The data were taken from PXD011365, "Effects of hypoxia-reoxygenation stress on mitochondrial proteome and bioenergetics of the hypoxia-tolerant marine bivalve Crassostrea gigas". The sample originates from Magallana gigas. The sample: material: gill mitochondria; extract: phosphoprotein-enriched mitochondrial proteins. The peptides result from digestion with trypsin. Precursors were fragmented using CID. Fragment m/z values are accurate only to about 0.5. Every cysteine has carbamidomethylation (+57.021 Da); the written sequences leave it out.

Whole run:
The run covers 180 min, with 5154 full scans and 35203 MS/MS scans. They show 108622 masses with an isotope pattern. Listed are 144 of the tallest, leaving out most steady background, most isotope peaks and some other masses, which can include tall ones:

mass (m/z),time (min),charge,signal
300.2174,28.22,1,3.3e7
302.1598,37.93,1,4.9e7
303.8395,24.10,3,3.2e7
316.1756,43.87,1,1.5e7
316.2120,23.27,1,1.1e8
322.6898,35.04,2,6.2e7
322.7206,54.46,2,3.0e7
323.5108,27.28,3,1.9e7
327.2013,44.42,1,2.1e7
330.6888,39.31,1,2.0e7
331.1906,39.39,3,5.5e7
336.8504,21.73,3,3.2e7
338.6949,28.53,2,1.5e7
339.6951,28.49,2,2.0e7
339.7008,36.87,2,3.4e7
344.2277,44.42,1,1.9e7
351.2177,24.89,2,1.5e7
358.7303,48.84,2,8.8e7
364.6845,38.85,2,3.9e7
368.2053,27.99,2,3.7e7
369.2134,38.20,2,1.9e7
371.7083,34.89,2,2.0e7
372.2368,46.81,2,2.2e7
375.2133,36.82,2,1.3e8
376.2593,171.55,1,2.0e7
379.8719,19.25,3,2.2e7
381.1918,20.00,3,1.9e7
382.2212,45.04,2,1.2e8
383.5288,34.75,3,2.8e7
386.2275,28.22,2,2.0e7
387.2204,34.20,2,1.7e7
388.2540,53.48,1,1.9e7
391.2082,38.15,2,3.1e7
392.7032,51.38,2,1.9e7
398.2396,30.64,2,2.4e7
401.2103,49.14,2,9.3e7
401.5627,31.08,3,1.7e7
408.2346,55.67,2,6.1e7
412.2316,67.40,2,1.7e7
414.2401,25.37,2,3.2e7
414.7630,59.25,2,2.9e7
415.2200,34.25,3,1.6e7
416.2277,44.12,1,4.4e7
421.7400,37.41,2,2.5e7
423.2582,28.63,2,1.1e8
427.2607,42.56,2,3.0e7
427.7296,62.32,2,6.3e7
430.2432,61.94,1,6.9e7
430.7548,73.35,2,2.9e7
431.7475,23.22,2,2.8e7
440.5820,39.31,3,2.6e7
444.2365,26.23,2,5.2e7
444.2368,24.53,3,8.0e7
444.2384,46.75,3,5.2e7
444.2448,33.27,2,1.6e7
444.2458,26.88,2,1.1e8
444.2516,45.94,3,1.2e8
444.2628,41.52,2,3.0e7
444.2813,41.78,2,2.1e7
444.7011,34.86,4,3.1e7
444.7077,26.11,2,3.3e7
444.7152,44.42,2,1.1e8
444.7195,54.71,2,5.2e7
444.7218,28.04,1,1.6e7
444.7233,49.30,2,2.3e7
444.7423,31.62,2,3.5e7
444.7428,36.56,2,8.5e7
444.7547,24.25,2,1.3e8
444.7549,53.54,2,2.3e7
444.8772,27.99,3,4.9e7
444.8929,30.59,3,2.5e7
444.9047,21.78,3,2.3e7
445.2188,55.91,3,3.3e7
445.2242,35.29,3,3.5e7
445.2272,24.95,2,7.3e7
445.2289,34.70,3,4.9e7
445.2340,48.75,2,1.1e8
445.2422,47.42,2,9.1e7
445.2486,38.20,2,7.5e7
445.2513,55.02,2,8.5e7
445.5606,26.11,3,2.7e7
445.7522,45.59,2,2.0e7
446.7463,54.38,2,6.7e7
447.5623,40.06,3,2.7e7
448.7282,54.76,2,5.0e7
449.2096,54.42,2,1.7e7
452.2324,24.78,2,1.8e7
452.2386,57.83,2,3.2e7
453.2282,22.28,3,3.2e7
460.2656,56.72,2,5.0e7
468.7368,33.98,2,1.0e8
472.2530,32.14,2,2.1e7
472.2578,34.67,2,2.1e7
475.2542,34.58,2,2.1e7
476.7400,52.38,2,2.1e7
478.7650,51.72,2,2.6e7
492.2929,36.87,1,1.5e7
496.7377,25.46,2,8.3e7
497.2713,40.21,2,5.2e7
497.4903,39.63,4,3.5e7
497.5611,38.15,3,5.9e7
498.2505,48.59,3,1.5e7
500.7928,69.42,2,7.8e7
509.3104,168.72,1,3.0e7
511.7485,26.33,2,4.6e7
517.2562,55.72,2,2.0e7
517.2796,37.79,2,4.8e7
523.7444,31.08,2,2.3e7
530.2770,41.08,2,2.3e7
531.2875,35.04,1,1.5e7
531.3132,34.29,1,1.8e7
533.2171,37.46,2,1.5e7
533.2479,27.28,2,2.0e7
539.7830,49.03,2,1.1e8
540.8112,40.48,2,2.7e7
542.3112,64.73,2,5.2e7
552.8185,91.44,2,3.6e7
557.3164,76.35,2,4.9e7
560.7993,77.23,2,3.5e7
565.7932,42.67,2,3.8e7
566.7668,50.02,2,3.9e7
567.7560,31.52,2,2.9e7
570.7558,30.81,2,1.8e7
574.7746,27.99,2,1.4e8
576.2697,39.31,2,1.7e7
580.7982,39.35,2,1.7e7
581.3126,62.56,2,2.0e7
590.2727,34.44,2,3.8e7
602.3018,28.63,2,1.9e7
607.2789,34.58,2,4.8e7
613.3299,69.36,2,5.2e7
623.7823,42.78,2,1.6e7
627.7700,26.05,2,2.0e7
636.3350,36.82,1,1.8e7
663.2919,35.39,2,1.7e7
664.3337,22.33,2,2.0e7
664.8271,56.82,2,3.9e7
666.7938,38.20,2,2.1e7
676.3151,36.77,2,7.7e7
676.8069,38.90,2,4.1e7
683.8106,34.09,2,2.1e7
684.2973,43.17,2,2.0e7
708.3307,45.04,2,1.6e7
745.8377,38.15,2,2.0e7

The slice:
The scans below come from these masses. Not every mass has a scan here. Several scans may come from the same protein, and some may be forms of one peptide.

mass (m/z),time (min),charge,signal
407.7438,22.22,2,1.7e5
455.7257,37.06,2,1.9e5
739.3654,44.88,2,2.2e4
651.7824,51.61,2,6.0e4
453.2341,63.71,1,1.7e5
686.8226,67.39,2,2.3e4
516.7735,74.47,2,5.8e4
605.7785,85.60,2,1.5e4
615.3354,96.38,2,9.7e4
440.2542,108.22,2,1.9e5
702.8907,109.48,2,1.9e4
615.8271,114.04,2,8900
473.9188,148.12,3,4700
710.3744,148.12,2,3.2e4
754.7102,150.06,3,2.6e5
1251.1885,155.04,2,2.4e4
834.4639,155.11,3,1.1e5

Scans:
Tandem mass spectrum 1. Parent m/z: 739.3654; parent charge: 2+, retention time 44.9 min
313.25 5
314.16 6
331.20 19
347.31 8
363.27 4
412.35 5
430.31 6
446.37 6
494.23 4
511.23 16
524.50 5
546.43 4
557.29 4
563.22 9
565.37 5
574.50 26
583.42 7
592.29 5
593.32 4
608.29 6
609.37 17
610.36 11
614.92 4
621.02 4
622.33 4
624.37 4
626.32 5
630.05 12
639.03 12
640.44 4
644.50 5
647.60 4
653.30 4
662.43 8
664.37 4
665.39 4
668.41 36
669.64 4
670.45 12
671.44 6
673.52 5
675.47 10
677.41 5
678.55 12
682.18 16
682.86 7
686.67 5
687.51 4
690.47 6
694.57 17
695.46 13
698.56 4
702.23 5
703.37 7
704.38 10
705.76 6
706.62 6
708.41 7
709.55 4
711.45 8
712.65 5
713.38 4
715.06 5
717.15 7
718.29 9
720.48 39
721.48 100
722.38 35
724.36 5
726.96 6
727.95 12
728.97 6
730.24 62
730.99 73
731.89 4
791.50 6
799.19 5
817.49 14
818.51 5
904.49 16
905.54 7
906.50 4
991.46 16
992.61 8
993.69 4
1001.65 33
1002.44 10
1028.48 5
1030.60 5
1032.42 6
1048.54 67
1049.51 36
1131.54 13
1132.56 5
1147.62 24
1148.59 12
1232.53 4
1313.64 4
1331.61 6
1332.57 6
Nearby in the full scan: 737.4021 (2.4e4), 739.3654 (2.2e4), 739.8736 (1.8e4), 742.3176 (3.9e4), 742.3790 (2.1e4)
Putative peptide: NSEVGSSFSHVTVK (prob. 99%)
From: SEA domain-containing protein (A0A8W8IY06, Magallana gigas)
Peak identities:
- y10, 1048.54
- prec-H2O 2+, 730.24
- y10 iso1, 1049.51
- y11 2+, 574.50
- y11, 1147.62
- b3, 331.20
- y9, 991.46
- y8, 904.49
- y7, 817.49
- b11, 1131.54
- y12-H2O 2+, 630.05
- y6, 670.45
- y11 iso1, 1148.59
- y12 2+, 639.03
- y9 iso1, 992.61
- y3, 347.31
- y8 iso1, 905.54
- y5, 583.42
- b13, 1331.61
- b4, 430.31
- y4, 446.37
- y6 iso1, 671.44
- b3-NH3, 314.16
- b10, 1032.42
- b13 iso1, 1332.57
- y7 iso1, 818.51
- y10-H2O, 1030.60
- b11 iso1, 1132.56
- b6-NH3, 557.29
- b13-H2O, 1313.64
- b12, 1232.53

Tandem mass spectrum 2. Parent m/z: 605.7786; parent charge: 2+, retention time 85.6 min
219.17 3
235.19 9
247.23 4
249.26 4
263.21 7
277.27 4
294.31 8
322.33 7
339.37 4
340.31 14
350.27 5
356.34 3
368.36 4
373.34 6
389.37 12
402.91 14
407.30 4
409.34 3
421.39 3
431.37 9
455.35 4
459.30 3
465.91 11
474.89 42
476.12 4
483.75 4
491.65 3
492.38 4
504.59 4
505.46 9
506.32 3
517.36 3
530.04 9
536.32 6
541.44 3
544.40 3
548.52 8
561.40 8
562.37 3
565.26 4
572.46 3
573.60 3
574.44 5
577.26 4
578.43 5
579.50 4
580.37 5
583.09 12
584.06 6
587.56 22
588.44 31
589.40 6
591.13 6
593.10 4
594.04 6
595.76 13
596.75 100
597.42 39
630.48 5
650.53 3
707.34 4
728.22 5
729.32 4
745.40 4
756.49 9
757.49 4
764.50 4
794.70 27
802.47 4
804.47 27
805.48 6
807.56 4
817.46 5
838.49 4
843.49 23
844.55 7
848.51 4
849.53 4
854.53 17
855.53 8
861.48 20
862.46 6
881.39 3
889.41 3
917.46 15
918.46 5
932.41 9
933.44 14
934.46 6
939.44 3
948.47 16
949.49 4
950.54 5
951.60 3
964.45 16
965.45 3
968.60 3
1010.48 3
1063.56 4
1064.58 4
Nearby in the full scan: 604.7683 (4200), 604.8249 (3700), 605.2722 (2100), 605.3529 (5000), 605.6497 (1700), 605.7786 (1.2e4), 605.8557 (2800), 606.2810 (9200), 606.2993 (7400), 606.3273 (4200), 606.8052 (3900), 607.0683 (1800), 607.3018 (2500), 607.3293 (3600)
Putative peptide: DFSGPGNDVFR (prob. 98%)
From: FAD-dependent oxidoreductase domain-containing protein 2 (A0A8W8KAK1, Magallana gigas)
Peak identities:
- prec-H2O 2+, 596.75
- y9 2+, 474.89
- y7, 804.47
- y8-H2O, 843.49
- y8, 861.48
- y9, 948.47
- y7 2+, 402.91
- b4-H2O, 389.37
- y9-H2O 2+, 465.91
- a2, 235.19
- y8 2+, 431.37
- b6, 561.40
- b2, 263.21
- y7 iso1, 805.48
- y8 iso1, 862.46
- y4, 536.32
- b3, 350.27
- y6, 707.34
- y9 iso1, 949.49
- b4, 407.30
- y3, 421.39
- b9, 889.41
- b6 iso1, 562.37

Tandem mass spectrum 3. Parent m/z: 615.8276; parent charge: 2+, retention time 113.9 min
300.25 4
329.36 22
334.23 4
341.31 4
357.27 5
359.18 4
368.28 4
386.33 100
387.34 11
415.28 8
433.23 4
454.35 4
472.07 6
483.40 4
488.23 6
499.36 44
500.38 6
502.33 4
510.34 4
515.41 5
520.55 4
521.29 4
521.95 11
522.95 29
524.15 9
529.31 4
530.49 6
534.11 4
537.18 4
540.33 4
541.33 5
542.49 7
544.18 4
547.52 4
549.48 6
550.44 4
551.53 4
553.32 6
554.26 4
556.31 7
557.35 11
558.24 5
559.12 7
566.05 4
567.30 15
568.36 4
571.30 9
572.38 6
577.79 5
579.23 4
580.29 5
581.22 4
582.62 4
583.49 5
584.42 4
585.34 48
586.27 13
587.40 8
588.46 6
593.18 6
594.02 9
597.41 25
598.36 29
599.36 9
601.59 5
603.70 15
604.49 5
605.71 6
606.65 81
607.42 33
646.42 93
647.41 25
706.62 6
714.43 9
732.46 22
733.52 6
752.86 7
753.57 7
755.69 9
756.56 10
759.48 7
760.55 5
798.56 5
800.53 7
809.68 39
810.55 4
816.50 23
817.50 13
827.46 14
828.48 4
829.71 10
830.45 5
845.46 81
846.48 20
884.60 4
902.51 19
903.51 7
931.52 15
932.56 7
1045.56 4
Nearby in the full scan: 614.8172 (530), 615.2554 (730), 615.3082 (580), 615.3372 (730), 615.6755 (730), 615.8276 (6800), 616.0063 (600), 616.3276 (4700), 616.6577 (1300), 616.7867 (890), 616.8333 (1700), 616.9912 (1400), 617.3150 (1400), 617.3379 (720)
Putative peptide: GELN(deam)GIFLGPGR (prob. 99%)
From: Uncharacterized protein (A0A8W8JT75, Magallana gigas)
Peak identities:
- y4, 386.33
- y6, 646.42
- prec-H2O 2+, 606.65
- b8, 845.46
- b6, 585.34
- y5, 499.36
- y10 2+, 522.95
- y6 iso1, 647.41
- y8, 816.50
- b7, 732.46
- y3, 329.36
- b8 iso1, 846.48
- b9, 902.51
- y9, 931.52
- b6-H2O, 567.30
- b8-H2O, 827.46
- y8 iso1, 817.50
- b6 iso1, 586.27
- a6, 557.35
- y4 iso1, 387.34
- b7-H2O, 714.43
- b4, 415.28
- y7, 759.48
- b9 iso1, 903.51
- y9 iso1, 932.56
- y5 iso1, 500.38
- b7 iso1, 733.52
- b3, 300.25
- b9-H2O, 884.60
- y4-H2O, 368.28

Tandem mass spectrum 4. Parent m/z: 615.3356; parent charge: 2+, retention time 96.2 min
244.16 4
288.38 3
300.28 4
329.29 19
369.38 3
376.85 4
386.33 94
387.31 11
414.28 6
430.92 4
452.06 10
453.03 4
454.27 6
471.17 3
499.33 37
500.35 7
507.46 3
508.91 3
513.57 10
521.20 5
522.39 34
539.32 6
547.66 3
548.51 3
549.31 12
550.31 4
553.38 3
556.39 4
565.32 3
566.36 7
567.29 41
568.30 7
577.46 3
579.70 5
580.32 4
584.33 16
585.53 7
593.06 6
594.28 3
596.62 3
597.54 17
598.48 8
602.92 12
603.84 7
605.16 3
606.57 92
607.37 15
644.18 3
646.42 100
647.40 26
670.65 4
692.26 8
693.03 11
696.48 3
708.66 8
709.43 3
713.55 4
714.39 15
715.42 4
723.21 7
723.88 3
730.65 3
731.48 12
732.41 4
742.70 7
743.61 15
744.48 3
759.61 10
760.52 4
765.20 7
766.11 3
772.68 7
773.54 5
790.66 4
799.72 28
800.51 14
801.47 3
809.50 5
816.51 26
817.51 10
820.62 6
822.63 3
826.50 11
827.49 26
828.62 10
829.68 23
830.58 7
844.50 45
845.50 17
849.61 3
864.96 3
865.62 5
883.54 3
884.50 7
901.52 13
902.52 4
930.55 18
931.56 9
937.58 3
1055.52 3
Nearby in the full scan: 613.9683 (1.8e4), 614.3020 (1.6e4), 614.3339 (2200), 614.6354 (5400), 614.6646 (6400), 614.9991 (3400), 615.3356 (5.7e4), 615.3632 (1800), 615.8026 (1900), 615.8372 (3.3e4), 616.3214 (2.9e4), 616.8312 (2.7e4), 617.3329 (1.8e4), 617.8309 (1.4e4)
Against scan 3, this peptide measures about 0.98 Da lighter. Recurring here: scan 3's b3, y3, y4, y5, y6, y7 and y8.
Putative peptide: GELNGIFLGPGR (prob. 99%)
From: Uncharacterized protein (A0A8W8JT75, Magallana gigas)
Peak identities:
- y6, 646.42
- y4, 386.33
- prec-H2O 2+, 606.57
- b8, 844.50
- b6-NH3, 567.29
- y5, 499.33
- y10 2+, 522.39
- y6 iso1, 647.40
- b8-NH3, 827.49
- y8, 816.51
- y3, 329.29
- y9, 930.55
- b8 iso1, 845.50
- b6, 584.33
- b7-NH3, 714.39
- b9, 901.52
- b7, 731.48
- y4 iso1, 387.31
- b8-H2O, 826.50
- b8-NH3 iso1, 828.62
- y8 iso1, 817.51
- y7, 759.61
- y9 iso1, 931.56
- b6-NH3 iso1, 568.30
- b6-H2O, 566.36
- y5 iso1, 500.35
- b9-NH3, 884.50
- b4, 414.28
- b5-NH3, 454.27
- a6, 556.39
- b7-NH3 iso1, 715.42
- b3, 300.28
- b9 iso1, 902.52
- y7 iso1, 760.52
- b7 iso1, 732.41
- b5, 471.17
- b11, 1055.52
- b9-H2O, 883.54

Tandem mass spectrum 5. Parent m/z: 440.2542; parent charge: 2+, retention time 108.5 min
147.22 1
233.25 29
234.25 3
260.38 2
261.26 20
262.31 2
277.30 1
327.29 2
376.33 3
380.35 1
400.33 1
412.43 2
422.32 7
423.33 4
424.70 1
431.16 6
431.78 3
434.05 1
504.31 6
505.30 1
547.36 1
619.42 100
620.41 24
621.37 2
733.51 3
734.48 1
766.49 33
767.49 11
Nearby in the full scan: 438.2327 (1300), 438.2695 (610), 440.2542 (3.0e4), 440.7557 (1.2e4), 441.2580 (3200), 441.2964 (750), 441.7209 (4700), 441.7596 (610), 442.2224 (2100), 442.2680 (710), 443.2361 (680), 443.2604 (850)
Putative peptide: IFDMILK (prob. 99%)
From: Sema domain-containing protein (A0A8W8LTE6, Magallana gigas)
Peak identities:
- y5, 619.42
- y6, 766.49
- a2, 233.25
- b5, 620.41
- b2, 261.26
- y6 iso1, 767.49
- y4, 504.31
- b6, 733.51
- b3, 376.33
- y2, 260.38
- b5 iso1, 621.37
- b6 iso1, 734.48
- y1, 147.22
- y4 iso1, 505.30

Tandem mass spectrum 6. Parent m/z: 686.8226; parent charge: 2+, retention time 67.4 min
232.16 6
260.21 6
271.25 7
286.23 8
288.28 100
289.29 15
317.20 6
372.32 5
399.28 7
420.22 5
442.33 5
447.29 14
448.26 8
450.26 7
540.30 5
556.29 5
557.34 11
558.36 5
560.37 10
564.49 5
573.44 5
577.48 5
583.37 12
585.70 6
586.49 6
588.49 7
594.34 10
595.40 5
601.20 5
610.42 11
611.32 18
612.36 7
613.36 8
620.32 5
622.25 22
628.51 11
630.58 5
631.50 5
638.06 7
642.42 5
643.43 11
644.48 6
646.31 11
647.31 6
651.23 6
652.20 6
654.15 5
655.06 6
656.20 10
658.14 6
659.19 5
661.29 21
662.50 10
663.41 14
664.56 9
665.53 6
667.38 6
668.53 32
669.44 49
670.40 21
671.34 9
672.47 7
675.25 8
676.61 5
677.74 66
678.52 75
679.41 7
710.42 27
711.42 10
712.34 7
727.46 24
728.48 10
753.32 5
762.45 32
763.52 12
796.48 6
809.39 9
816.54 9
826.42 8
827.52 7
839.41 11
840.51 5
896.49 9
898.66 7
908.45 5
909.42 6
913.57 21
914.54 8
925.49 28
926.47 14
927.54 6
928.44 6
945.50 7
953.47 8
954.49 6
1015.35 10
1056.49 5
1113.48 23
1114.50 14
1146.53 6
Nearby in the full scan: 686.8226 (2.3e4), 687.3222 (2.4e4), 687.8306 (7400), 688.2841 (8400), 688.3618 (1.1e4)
Putative peptide: MANMYTTLNASR (prob. 99%)
From: Isovaleryl-CoA dehydrogenase, mitochondrial (CGI_10020389, K1R8B2, Magallana gigas)
Peak identities:
- prec-H2O 2+, 677.74
- y7, 762.45
- y8, 925.49
- y6, 661.29
- b5, 611.32
- b8, 926.47
- y4, 447.29
- a5, 583.37
- y7 iso1, 763.52
- y6-H2O, 643.43
- b5-NH3, 594.34
- y5, 560.37
- b4, 448.26
- b6, 712.34
- b5 iso1, 612.36
- b8-NH3, 909.42
- b8 iso1, 927.54
- b3, 317.20
- a4, 420.22
- b5-NH3 iso1, 595.40
- y9, 1056.49

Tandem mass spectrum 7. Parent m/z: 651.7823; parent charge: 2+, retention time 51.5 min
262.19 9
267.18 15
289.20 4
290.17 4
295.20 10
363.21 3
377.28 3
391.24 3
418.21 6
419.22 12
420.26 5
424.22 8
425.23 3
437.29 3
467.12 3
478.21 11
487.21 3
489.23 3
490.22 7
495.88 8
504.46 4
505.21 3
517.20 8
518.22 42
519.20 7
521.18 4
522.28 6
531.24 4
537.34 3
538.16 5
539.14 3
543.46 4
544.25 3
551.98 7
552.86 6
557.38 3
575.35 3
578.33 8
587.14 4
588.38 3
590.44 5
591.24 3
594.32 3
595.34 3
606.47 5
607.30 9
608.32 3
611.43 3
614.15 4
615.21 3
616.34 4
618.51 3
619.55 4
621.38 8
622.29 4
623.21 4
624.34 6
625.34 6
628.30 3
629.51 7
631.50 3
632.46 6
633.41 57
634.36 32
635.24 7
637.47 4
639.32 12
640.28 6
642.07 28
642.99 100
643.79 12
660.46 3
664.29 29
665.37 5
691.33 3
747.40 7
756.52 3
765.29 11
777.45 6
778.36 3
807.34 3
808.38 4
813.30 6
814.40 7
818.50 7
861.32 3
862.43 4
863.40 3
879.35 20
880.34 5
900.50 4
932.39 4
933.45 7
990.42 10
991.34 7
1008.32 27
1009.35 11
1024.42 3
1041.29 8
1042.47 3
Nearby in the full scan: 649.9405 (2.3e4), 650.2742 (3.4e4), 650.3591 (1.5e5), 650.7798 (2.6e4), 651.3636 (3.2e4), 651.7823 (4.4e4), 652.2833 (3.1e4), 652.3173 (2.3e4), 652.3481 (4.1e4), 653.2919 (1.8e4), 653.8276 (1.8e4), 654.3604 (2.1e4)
Putative peptide: FFENTGETDSR (prob. 99%)
From: Disheveled-associated activator of morphogenesis 2 (CGI_10024368, K1PSL7, Magallana gigas)
Peak identities:
- prec-H2O 2+, 642.99
- y6, 664.29
- y9, 1008.32
- y8, 879.35
- a2, 267.18
- b5, 639.32
- y7, 765.29
- y4, 478.21
- y9 iso1, 1009.35
- b2, 295.20
- y9-H2O, 990.42
- y5, 607.30
- y2, 262.19
- b3, 424.22
- b5 iso1, 640.28
- b4, 538.16
- y6 iso1, 665.37
- y8 iso1, 880.34
- b4-NH3, 521.18
- y3, 377.28
- y5 iso1, 608.32
- b9-NH3, 1024.42
- b7-H2O, 807.34

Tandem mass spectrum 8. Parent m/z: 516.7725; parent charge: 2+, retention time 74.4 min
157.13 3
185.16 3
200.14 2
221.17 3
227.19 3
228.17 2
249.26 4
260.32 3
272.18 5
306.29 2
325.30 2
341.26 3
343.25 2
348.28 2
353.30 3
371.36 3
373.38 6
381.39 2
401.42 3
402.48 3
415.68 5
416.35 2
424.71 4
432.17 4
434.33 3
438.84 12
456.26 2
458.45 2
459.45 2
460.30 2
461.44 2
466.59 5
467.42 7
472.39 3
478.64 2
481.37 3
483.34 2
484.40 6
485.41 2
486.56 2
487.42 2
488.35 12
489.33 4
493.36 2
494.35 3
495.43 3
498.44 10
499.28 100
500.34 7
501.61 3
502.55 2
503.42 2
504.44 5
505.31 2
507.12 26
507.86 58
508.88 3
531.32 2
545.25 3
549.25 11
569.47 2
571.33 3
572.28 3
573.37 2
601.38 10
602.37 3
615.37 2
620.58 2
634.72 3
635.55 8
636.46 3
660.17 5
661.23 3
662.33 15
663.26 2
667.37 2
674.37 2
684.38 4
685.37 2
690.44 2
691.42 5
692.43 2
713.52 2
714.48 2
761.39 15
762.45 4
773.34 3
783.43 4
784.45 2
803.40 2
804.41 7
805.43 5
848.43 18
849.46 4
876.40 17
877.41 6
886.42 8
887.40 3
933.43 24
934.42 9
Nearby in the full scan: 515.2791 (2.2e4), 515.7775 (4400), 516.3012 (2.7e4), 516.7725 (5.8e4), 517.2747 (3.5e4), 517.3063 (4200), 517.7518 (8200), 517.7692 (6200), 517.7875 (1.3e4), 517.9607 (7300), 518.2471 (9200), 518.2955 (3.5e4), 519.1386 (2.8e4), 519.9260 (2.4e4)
Putative peptide: VGDCIDLIK (prob. 99%)
From: Mitochondrial transcription rescue factor 1 C-terminal domain-containing protein (A0A8W8J9E5, Magallana gigas)
Peak identities:
- prec-H2O 2+, 507.86
- y8, 933.43
- y7, 876.40
- y6, 761.39
- y4, 488.35
- y7 2+, 438.84
- y5, 601.38
- y8 iso1, 934.42
- b8, 886.42
- y7 iso1, 877.41
- y3, 373.38
- b6, 660.17
- b3, 272.18
- y6 iso1, 762.45
- b4, 432.17
- y4 iso1, 489.33
- b5, 545.25
- b8 iso1, 887.40
- y2, 260.32
- b7, 773.34
- b2, 157.13
- y5 iso1, 602.37
- b6 iso1, 661.23

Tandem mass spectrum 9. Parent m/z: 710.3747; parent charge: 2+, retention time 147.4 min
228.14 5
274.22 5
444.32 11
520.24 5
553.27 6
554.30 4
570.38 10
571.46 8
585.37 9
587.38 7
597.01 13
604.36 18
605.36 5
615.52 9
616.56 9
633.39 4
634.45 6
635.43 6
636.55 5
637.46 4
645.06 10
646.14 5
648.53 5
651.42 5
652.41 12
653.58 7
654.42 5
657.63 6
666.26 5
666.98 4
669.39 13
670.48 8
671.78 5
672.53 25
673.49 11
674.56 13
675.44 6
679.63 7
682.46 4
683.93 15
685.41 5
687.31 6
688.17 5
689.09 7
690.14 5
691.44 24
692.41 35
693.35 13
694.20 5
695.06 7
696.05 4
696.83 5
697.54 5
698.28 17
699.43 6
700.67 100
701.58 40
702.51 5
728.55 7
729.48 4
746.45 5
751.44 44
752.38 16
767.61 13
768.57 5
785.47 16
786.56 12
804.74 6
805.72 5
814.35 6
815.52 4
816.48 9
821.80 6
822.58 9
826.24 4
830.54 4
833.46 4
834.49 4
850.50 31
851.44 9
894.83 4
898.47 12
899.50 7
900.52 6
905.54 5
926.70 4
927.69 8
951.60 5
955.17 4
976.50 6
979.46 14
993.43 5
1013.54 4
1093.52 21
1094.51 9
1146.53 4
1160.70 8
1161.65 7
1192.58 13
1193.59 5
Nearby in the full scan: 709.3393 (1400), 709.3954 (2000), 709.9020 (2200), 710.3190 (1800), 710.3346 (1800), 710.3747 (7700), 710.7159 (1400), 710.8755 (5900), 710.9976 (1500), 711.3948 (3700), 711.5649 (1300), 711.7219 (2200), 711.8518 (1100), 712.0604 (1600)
Putative peptide: INVNEVFCGLVR (prob. 99%)
From: small monomeric GTPase (A0A8W8LJN0, Magallana gigas)
Peak identities:
- y6, 751.44
- y7, 850.50
- y9, 1093.52
- y5, 604.36
- y6 iso1, 752.38
- y8, 979.46
- y10 2+, 597.01
- y10, 1192.58
- b6, 669.39
- b6-NH3, 652.41
- y4, 444.32
- b5, 570.38
- b7, 816.48
- y7 iso1, 851.44
- y9 iso1, 1094.51
- b5-NH3, 553.27
- b8, 976.50
- y5 iso1, 605.36
- y2, 274.22
- y10 iso1, 1193.59
- b2, 228.14
- b6-H2O, 651.42
- b10, 1146.53
- y7-NH3, 833.46

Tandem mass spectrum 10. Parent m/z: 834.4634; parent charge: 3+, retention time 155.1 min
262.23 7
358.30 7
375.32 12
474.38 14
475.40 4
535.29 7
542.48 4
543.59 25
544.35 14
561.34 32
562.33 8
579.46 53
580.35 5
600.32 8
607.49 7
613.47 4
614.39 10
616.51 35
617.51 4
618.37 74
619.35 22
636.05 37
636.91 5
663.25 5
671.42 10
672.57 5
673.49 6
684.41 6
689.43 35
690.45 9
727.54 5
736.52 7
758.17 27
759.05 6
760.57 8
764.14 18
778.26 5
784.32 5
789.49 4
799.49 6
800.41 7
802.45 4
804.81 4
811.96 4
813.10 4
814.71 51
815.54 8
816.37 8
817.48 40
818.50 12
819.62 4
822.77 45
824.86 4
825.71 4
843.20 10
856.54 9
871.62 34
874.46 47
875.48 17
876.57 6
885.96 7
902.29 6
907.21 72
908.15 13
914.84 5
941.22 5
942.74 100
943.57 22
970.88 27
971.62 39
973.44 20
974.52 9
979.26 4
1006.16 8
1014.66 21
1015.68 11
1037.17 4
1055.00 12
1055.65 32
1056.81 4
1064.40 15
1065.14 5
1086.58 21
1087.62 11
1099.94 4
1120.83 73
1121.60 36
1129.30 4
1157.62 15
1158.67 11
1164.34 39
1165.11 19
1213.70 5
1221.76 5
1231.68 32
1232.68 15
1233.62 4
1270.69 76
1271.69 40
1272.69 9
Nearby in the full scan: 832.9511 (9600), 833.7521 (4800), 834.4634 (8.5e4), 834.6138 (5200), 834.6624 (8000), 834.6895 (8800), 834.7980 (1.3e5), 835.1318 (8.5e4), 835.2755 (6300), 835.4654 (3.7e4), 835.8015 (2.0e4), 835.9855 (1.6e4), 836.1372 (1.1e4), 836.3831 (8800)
Putative peptide: (ac)-SEYLKPAAAIALPFLGGAAGSVISR (prob. 99%)
From: Translocator protein (A0A8W8J4P6, Magallana gigas)
Peak identities:
- b19 2+, 942.74
- b12, 1270.69
- y6, 618.37
- b23 2+, 1120.83
- b18 2+, 907.21
- b11 2+, 579.46
- b15 2+, 814.71
- y10, 874.46
- y9, 817.48
- b12 iso1, 1271.69
- b24 2+, 1164.34
- b12 2+, 636.05
- y7, 689.43
- y13 2+, 616.51
- y19 2+ or b17 2+, 871.62
- y13, 1231.68
- y5, 561.34
- b20 2+, 970.88
- b14 2+, 758.17
- y6 iso1, 619.35
- b10, 1086.58
- b21 2+, 1014.66
- b9, 973.44
- y10 iso1, 875.48
- b11, 1157.62
- y13 iso1, 1232.68
- b22 2+, 1064.40
- y4, 474.38
- y3, 375.32
- y9 iso1, 818.50
- b11 iso1, 1158.67
- b10 iso1, 1087.62
- b16 2+, 843.20
- y7-H2O, 671.42
- y10-H2O, 856.54
- b9 iso1, 974.52
- y7 iso1, 690.45
- y5 iso1, 562.33
- y6-H2O, 600.32
- y2, 262.23
- b4, 535.29
- b13 2+, 684.41
- y9-H2O, 799.49
- y7-H2O iso1, 672.57
- b5, 663.25
- y13-H2O, 1213.70
- y4 iso1, 475.40

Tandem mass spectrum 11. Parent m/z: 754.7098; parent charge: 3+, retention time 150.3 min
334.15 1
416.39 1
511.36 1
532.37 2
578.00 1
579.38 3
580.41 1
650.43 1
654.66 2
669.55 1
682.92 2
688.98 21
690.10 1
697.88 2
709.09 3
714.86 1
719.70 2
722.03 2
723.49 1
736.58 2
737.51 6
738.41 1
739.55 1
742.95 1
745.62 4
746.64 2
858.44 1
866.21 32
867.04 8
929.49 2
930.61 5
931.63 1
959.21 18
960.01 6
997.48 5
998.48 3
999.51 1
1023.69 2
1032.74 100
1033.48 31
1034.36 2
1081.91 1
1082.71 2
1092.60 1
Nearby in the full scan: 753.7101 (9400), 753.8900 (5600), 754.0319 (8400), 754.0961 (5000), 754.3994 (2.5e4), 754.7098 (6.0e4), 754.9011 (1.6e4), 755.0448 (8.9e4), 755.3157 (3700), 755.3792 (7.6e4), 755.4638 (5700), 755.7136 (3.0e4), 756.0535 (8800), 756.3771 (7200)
Putative peptide: no peptide assigned

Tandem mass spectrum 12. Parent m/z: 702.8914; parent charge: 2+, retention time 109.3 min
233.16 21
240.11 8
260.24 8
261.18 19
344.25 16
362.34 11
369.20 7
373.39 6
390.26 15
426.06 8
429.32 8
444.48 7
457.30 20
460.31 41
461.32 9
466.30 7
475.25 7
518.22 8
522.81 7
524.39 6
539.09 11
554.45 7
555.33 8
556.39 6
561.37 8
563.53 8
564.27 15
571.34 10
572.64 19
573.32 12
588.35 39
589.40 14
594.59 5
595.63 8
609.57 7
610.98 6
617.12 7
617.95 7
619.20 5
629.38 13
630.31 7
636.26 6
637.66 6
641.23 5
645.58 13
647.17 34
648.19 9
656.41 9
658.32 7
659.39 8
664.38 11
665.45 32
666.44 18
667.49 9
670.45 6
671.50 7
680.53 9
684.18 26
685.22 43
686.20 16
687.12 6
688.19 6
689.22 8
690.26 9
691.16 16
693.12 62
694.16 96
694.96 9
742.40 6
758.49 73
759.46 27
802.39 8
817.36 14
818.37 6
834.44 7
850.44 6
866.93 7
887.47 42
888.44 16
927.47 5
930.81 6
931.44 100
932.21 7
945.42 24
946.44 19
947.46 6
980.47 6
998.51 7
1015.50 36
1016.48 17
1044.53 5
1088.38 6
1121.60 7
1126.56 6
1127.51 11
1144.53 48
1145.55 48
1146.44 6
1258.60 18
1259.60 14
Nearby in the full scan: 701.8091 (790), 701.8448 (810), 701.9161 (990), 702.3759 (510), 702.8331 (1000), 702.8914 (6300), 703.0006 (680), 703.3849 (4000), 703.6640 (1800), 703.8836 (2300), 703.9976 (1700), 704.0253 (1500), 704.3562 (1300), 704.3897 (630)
Putative peptide: FIEQEGLQSLLK (prob. 99%)
From: Disheveled-associated activator of morphogenesis 2 (CGI_10024368, K1PSL7, Magallana gigas)
Peak identities:
- prec-H2O 2+, 694.16
- y7, 758.49
- b10, 1145.55
- y10, 1144.53
- y8, 887.47
- y4, 460.31
- y5, 588.35
- y9, 1015.50
- b5, 647.17
- y7 iso1, 759.46
- b8, 945.42
- a2, 233.16
- b2, 261.18
- b8 iso1, 946.44
- b11, 1258.60
- y9 iso1, 1016.48
- y8 iso1, 888.44
- b3, 390.26
- y5 iso1, 589.40
- b11 iso1, 1259.60
- b7, 817.36
- y11 2+ or b5-H2O, 629.38
- b10-H2O or y10-NH3, 1127.51
- y5-NH3, 571.34
- b5 iso1, 648.19
- y4 iso1, 461.32
- b4, 518.22
- y2, 260.24
- y9-NH3, 998.51
- b7 iso1, 818.37
- y10-H2O, 1126.56
- b10 iso1, 1146.44
- a5, 619.20
- b8-H2O, 927.47

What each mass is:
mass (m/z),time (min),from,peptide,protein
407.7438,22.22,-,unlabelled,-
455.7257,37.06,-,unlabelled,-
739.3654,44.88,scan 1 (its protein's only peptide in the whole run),NSEVGSSFSHVTVK,SEA domain-containing protein (A0A8W8IY06) (rests on one peptide)
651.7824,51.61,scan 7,FFENTGETDSR,Disheveled-associated activator of morphogenesis 2 (K1PSL7)
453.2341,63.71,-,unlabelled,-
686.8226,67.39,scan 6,MANMYTTLNASR,"Isovaleryl-CoA dehydrogenase, mitochondrial (K1R8B2)"
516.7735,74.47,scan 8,VGDCIDLIK,Mitochondrial transcription rescue factor 1 C-terminal domain-containing protein (A0A8W8J9E5)
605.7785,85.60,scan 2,DFSGPGNDVFR,FAD-dependent oxidoreductase domain-containing protein 2 (A0A8W8KAK1)
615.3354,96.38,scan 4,GELNGIFLGPGR,Uncharacterized protein (A0A8W8JT75)
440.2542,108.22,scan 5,IFDMILK,Sema domain-containing protein (A0A8W8LTE6)
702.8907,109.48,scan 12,FIEQEGLQSLLK,Disheveled-associated activator of morphogenesis 2 (K1PSL7)
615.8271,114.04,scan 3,GELN(deam)GIFLGPGR,Uncharacterized protein (A0A8W8JT75)
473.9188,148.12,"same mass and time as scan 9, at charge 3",INVNEVFCGLVR,small monomeric GTPase (A0A8W8LJN0)
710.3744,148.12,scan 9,INVNEVFCGLVR,small monomeric GTPase (A0A8W8LJN0)
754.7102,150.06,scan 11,unlabelled,-
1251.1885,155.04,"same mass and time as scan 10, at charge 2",(ac)-SEYLKPAAAIALPFLGGAAGSVISR,Translocator protein (A0A8W8J4P6)
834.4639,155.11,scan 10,(ac)-SEYLKPAAAIALPFLGGAAGSVISR,Translocator protein (A0A8W8J4P6)

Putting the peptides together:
- Scans 7 and 12: 2 peptides of Disheveled-associated activator of morphogenesis 2 (CGI_10024368, K1PSL7, Magallana gigas). These scans cover residues 136-147 and 890-900 of its 1059 residues.